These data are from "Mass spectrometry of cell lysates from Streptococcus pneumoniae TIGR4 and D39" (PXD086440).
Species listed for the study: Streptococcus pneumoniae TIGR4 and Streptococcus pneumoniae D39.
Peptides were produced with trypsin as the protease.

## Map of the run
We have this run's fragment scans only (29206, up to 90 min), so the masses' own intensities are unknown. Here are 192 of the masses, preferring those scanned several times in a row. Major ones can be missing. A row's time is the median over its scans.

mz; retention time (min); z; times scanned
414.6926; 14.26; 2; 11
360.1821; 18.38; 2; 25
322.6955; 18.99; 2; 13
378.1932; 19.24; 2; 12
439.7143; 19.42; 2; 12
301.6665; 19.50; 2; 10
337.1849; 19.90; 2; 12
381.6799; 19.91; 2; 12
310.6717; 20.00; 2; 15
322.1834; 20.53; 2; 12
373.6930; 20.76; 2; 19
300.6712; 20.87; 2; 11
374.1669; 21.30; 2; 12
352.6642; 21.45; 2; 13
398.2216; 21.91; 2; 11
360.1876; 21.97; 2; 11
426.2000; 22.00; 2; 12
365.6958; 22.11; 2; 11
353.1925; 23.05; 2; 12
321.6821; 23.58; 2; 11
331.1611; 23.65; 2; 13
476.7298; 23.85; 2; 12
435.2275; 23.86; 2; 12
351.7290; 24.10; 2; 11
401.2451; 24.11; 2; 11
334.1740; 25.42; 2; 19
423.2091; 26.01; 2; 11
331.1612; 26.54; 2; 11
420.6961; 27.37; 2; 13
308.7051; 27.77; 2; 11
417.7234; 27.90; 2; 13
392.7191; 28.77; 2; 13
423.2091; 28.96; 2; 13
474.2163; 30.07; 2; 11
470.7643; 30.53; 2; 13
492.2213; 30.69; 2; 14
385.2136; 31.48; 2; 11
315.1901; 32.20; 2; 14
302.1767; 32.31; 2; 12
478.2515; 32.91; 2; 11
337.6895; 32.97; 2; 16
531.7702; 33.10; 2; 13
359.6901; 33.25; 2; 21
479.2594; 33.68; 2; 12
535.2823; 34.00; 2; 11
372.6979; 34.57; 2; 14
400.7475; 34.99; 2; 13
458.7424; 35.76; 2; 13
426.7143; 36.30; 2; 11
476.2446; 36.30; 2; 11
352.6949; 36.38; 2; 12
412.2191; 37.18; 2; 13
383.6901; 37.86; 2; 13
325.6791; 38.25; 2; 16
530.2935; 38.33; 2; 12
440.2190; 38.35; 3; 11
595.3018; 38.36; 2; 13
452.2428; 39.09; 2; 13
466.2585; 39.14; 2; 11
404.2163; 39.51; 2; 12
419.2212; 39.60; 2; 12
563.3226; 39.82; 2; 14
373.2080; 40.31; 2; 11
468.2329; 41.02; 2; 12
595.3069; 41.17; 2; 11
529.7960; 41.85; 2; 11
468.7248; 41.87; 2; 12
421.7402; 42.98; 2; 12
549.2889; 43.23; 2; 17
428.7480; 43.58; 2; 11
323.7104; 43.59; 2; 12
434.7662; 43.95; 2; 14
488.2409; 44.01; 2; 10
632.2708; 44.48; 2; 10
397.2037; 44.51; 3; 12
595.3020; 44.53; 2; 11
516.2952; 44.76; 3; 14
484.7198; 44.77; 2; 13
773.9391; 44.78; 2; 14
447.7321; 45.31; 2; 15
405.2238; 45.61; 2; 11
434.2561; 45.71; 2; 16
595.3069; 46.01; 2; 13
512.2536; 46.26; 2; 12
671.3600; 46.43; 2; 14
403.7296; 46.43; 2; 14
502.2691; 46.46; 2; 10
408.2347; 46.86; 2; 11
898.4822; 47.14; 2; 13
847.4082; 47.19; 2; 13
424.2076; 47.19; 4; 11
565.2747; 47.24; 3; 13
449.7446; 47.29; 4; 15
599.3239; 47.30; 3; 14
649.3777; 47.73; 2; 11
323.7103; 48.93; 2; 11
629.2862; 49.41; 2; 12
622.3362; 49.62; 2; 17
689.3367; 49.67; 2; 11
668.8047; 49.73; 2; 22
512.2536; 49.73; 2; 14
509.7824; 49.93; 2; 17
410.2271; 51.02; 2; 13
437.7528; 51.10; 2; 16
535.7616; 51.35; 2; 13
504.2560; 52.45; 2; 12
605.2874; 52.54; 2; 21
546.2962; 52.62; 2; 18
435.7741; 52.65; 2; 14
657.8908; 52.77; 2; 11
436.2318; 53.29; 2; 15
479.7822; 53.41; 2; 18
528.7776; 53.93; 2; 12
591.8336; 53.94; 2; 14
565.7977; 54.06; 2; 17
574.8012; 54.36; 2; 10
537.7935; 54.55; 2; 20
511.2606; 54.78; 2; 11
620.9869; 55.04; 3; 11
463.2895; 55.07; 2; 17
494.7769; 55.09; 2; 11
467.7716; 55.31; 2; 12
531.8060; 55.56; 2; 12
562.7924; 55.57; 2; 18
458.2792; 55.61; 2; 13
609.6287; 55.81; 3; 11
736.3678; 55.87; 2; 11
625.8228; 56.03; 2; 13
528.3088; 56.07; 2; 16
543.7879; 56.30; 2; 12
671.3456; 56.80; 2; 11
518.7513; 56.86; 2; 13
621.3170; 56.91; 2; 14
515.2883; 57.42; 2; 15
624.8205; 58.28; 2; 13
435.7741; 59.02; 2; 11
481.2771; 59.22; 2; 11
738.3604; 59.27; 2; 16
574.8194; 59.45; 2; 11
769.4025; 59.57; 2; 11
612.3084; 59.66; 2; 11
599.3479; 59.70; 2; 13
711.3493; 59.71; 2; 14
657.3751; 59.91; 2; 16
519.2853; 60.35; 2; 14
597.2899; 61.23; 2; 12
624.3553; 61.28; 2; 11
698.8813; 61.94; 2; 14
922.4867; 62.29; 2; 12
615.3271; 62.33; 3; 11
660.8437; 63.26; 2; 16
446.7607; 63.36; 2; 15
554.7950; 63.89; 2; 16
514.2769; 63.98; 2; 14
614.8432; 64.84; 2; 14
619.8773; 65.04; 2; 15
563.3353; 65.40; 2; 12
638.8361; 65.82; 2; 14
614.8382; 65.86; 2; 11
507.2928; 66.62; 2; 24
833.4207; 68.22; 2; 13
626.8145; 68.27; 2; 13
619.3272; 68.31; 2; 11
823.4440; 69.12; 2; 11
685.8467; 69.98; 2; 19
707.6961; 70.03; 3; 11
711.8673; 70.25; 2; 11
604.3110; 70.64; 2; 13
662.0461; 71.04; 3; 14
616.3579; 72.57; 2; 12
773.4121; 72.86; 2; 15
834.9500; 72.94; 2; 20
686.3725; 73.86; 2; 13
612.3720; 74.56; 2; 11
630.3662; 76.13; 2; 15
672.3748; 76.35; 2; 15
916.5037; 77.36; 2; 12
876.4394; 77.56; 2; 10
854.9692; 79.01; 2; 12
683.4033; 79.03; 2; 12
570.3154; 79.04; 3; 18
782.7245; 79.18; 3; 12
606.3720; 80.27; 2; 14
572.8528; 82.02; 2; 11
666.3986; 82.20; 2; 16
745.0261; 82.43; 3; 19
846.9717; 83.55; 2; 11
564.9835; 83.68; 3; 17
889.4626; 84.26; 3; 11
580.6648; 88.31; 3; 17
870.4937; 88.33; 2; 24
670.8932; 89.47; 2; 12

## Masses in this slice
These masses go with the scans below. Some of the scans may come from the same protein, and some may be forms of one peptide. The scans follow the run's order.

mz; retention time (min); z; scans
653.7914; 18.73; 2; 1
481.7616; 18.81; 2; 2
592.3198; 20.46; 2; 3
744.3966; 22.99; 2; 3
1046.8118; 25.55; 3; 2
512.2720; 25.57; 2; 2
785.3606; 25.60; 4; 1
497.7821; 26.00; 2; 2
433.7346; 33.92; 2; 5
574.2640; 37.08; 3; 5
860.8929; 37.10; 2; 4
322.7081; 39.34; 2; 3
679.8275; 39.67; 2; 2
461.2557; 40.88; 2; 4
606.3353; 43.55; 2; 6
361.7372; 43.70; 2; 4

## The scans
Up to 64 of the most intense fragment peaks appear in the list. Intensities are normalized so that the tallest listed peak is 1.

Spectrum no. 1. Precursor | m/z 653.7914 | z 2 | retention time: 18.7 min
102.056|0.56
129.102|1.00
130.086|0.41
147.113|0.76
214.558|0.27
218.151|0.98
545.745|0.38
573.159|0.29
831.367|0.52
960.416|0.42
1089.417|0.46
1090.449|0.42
Proposed peptides:
#1 TDREEAEEEAK - 0.90
Protein: Choline binding protein A (cbpA, A0A0H2US50)
Ions assigned:
y1: 147.113
y2: 218.151
y9^2: 545.745
b9: 1089.417
y1-18: 129.102
y1-17: 130.086
immonium E: 102.056

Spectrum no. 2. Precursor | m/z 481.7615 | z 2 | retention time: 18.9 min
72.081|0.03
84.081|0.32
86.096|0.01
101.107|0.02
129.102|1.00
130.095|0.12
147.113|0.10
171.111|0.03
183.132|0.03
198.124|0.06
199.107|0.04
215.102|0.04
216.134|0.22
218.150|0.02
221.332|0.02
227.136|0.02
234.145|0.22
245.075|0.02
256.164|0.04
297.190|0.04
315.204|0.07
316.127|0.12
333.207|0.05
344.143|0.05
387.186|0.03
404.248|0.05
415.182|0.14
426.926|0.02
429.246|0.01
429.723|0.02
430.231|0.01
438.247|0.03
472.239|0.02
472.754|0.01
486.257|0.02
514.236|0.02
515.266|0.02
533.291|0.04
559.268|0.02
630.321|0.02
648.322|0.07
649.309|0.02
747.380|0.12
Proposed peptides:
#1 SKVDEAVSK - 0.99
Protein: Choline binding protein A (cbpA, A0A0H2US50)
Ions assigned:
y1: 147.113
y2: 234.145
y3: 333.207
y4: 404.248
y5: 533.291
y6: 648.322
y7: 747.380
y8^2: 438.247
b2: 216.134
b3: 315.204
b4: 430.231
b5: 559.268
b6: 630.321
y1-18: 129.102
y8-18^2: 429.246
b2-18: 198.124
b2-17: 199.107
b3-18: 297.190
p-18^2: 472.754
internal VDE: 344.143
internal EAVS: 387.186
internal VDEA: 415.182
internal KVDE: 472.239
immonium V: 72.081
immonium K-17: 84.081
immonium K: 101.107

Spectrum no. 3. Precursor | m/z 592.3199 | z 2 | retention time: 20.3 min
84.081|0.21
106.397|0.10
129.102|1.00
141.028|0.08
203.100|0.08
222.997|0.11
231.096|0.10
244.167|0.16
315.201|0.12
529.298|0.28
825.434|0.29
Proposed peptides:
#1 TEKPAQPSTPK - 0.90
Protein: Choline binding protein A (cbpA, A0A0H2US50)
Ions assigned:
y2: 244.167
y5: 529.298
y8: 825.434
b2: 231.096
y1-18: 129.102
a2: 203.100
immonium K-17: 84.081

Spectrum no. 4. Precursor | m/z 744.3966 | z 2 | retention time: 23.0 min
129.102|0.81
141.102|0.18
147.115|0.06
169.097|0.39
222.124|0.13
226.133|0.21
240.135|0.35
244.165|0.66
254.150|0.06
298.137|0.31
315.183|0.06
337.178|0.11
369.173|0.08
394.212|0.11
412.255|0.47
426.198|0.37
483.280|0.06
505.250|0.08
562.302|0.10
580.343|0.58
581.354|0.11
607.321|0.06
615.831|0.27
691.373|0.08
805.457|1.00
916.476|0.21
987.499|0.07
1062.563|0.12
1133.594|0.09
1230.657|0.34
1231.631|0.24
Proposed peptides:
#1 EKPAEQPQPAPAPK - 0.99
Protein: Choline binding protein A (cbpA, A0A0H2US50)
Ions assigned:
y1: 147.115
y2: 244.165
y4: 412.255
y6: 580.343
y8: 805.457
y10: 1062.563
y11: 1133.594
y12: 1230.657
y12^2: 615.831
y1-18: 129.102
y7-17: 691.373
y9-17: 916.476
y12-17^2: 607.321
b2-18: 240.135
b9-18: 987.499
internal PA-28: 141.102
internal PA: 169.097
internal PAEQ: 426.198
internal PQPAPA: 562.302

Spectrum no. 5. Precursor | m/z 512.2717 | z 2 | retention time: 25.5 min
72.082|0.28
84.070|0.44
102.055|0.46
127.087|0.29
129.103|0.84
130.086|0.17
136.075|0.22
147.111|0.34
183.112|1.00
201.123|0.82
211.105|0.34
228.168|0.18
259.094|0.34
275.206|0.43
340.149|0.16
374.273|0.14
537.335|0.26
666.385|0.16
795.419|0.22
Proposed peptides:
#1 EVEEYVKK - 0.99
Protein: Choline binding protein A (cbpA, A0A0H2US50)
Ions assigned:
y1: 147.111
y2: 275.206
y3: 374.273
y4: 537.335
y6: 795.419
y1-18: 129.103
y1-17: 130.086
b2-18: 211.105
b3-18: 340.149
a1: 102.055
a2: 201.123
internal VK: 228.168
immonium V: 72.082
immonium Y: 136.075

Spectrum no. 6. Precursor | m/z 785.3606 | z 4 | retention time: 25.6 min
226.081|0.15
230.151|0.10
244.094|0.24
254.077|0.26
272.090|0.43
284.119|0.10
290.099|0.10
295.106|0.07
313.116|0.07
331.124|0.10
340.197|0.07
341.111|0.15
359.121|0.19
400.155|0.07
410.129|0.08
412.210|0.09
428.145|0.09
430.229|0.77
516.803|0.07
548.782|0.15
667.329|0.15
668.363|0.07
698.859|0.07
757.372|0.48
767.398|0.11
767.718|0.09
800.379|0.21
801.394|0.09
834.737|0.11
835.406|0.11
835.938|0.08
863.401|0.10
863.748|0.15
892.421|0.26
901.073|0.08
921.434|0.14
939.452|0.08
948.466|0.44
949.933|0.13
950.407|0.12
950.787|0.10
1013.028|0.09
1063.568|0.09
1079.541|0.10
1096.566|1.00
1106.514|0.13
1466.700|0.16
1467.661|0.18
Proposed peptides:
#1 DSSSSSSSDSSTKPEASDTAKPNKPTEPGEK - 0.90
Protein: Choline binding protein A (cbpA, A0A0H2US50)
Ions assigned:
y4: 430.229
y7: 757.372
y10: 1096.566
y10^2: 548.782
y18^2: 948.466
y25^3: 863.401
y26^3: 892.421
y27^3: 921.434
b3: 290.099
y10-17: 1079.541
y18-18^2: 939.452
b3-18: 272.090
b4-18: 359.121
internal TK: 230.151
internal KPN: 340.197

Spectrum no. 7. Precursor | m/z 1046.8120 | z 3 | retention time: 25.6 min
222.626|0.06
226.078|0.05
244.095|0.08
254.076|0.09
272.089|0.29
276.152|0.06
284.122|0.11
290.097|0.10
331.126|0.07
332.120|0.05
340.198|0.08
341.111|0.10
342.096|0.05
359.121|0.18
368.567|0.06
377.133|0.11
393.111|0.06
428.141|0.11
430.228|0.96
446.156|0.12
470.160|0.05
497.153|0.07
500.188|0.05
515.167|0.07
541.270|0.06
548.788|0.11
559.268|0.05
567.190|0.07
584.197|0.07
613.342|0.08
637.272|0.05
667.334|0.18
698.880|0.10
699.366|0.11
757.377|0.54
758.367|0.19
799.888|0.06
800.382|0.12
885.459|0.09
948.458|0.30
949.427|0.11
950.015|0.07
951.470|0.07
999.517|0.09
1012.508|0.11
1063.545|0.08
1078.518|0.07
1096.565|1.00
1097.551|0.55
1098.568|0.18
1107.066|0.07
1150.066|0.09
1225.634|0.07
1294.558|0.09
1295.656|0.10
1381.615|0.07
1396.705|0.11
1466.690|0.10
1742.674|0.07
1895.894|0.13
Same neutral mass as scan 6, in a different charge state and at about the same time. The peaks in common include scan 6's b3, y4, y7, y10, y10^2 and y18^2.
Proposed peptides:
#1 DSSSSSSSDSSTKPEASDTAKPNKPTEPGEK - 0.90
Protein: Choline binding protein A (cbpA, A0A0H2US50)
Ions assigned:
y2: 276.152
y4: 430.228
y5: 559.268
y7: 757.377
y8: 885.459
y9: 999.517
y10: 1096.565
y10^2: 548.788
y13^2: 698.880
y15^2: 799.888
y18: 1895.894
y18^2: 948.458
y19^2: 1012.508
y22^2: 1150.066
b3: 290.097
b4: 377.133
b18: 1742.674
y5-18: 541.270
y21-18^2: 1097.551
b3-18: 272.089
b4-18: 359.121
b5-18: 446.156
internal EPG: 284.122
internal KPN: 340.198
internal PNKPTE: 667.334

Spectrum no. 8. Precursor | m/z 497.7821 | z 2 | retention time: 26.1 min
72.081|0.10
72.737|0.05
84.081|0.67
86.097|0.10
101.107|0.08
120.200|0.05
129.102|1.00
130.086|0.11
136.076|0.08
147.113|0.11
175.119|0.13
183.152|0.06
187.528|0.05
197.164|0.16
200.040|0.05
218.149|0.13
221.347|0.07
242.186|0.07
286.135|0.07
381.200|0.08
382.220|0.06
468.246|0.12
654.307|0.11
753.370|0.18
Proposed peptides:
#1 KIVGESYAK - 0.99
Protein: Choline binding protein A (cbpA, A0A0H2US50)
Ions assigned:
y1: 147.113
y2: 218.149
y4: 468.246
y6: 654.307
y7: 753.370
b2: 242.186
y1-18: 129.102
y1-17: 130.086
a1: 101.107
immonium V: 72.081
immonium K-17: 84.081
immonium L/I: 86.097
immonium Y: 136.076

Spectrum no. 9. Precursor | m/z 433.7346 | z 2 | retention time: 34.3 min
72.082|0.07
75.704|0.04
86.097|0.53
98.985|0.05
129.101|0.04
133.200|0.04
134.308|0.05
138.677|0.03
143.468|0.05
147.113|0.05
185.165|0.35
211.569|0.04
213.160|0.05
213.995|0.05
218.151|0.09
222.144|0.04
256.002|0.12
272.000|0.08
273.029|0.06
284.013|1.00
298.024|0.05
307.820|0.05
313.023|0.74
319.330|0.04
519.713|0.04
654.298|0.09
Against scan 8, the neutral mass is about 128.10 Da lighter. Recurring here: scan 8's y1, y2 and y6.
Proposed peptides:
#1 IVGESYAK - 0.90
Protein: Choline binding protein A (cbpA, A0A0H2US50)
Ions assigned:
y1: 147.113
y2: 218.151
y6: 654.298
b2: 213.160
y1-18: 129.101
a2: 185.165
immonium V: 72.082
immonium L/I: 86.097

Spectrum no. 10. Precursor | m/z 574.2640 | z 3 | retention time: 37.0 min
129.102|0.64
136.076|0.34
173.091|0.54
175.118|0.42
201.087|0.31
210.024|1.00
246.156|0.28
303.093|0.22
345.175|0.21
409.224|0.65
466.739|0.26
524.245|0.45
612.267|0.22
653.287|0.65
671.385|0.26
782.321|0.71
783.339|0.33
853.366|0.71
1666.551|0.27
Proposed peptides:
#1 AEKPADQQAEEDYAR - 0.99
Protein: Choline binding protein A (cbpA, A0A0H2US50)
Ions assigned:
y1: 175.118
y2: 246.156
y4: 524.245
y5: 653.287
y7: 853.366
b2: 201.087
a2: 173.091
immonium Y: 136.076

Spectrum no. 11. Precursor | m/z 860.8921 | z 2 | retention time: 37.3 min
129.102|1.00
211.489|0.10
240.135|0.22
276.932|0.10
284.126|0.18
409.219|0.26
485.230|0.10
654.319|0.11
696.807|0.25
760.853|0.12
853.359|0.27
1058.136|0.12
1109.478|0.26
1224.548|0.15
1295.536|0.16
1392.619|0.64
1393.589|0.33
Proposed peptides:
#1 AEKPADQQAEEDYAR - 0.90
Protein: Choline binding protein A (cbpA, A0A0H2US50)
Ions assigned:
y3: 409.219
y7: 853.359
y9: 1109.478
y11: 1295.536
y12: 1392.619
y12^2: 696.807
y13^2: 760.853
internal PAD: 284.126

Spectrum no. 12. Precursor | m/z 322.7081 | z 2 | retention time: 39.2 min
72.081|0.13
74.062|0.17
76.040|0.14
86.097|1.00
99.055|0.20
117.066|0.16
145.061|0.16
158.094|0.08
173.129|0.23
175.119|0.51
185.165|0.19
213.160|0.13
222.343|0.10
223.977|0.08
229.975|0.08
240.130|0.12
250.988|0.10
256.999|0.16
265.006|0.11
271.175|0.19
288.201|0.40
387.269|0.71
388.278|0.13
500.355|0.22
Proposed peptides: no reliable match

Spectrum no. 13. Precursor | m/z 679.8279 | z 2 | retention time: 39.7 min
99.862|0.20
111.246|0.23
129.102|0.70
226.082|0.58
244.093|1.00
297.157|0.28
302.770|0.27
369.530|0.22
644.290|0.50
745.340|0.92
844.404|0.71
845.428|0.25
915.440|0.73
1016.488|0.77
Proposed peptides:
#1 ENVTAVTHC(+57.02)ATR - 0.99
Protein: PTS system sucrose-specific EIIBCA component (SPD_1664, A0A0H2ZRL6)
Ions assigned:
y5: 644.290
y6: 745.340
y7: 844.404
y8: 915.440
y9: 1016.488
b2: 244.093
b2-18: 226.082

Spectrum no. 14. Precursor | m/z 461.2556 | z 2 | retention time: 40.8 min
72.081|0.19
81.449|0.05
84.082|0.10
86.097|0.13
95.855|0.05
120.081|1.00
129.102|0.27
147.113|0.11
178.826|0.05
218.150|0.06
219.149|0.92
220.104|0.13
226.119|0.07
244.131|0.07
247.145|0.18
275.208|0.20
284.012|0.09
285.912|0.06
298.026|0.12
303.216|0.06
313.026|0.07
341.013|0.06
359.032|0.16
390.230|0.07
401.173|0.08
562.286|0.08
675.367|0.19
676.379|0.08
Proposed peptides:
#1 FVLGDDKK - 0.99
Protein: PTS system sucrose-specific EIIBCA component (SPD_1664, A0A0H2ZRL6)
Ions assigned:
y1: 147.113
y2: 275.208
y3: 390.230
y5: 562.286
y6: 675.367
b2: 247.145
y1-18: 129.102
y4-18^2: 244.131
a2: 219.149
immonium V: 72.081
immonium K-17: 84.082
immonium L/I: 86.097
immonium F: 120.081

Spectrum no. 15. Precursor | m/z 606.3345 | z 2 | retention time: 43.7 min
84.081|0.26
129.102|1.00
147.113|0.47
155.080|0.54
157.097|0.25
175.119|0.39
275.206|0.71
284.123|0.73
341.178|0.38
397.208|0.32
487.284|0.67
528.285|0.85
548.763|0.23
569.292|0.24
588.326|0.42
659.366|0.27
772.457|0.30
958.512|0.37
Proposed peptides:
#1 GVPGELATPDKK - 0.99
Protein: Choline binding protein A (cbpA, A0A0H2US50)
Ions assigned:
y1: 147.113
y2: 275.206
y4: 487.284
y5: 588.326
y6: 659.366
y7: 772.457
y9: 958.512
y10^2: 528.285
b2: 157.097
a2: 129.102
internal PG: 155.080
internal PGE: 284.123
internal PDK: 341.178
internal PGEL: 397.208
internal PGELAT: 569.292
immonium K-17: 84.081

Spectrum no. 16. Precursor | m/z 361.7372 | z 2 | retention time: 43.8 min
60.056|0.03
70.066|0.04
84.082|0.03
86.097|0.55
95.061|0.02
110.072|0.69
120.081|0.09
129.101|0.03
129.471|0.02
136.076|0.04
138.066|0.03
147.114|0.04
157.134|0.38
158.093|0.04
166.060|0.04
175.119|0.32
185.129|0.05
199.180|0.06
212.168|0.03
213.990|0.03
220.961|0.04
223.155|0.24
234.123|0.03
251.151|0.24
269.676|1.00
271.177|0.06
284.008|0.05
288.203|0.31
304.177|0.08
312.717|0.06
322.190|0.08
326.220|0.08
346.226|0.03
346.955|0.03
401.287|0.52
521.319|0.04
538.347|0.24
Proposed peptides: no peptide assigned

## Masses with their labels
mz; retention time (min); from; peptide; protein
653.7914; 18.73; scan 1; TDREEAEEEAK; cbpA
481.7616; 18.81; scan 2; SKVDEAVSK; cbpA
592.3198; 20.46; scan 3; TEKPAQPSTPK; cbpA
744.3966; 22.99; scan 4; EKPAEQPQPAPAPK; cbpA
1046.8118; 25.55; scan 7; DSSSSSSSDSSTKPEASDTAKPNKPTEPGEK; cbpA
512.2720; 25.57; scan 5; EVEEYVKK; cbpA
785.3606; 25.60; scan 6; DSSSSSSSDSSTKPEASDTAKPNKPTEPGEK; cbpA
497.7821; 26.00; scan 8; KIVGESYAK; cbpA
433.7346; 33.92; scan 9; IVGESYAK; cbpA
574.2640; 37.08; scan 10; AEKPADQQAEEDYAR; cbpA
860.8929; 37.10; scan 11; AEKPADQQAEEDYAR; cbpA
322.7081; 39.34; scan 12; unknown; -
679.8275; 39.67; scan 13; ENVTAVTHC(+57.02)ATR; PTS system sucrose-specific EIIBCA component (A0A0H2ZRL6)
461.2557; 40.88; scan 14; FVLGDDKK; PTS system sucrose-specific EIIBCA component (A0A0H2ZRL6)
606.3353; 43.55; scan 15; GVPGELATPDKK; cbpA
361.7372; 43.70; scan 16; unknown; -

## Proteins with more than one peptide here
- Scans 1, 2, 3, 4, 5, 6, 7, 8, 9, 10, 11 and 15: 10 peptides of Choline binding protein A (cbpA, A0A0H2US50). These scans cover residues 77-92, 137-145, 149-179, 267-277, 295-306, 441-454, 473-487 and 504-514 of its 693 residues.
- Scans 13 and 14: 2 peptides of PTS system sucrose-specific EIIBCA component (SPD_1664, A0A0H2ZRL6). These scans cover residues 19-30 and 33-40 of its 655 residues.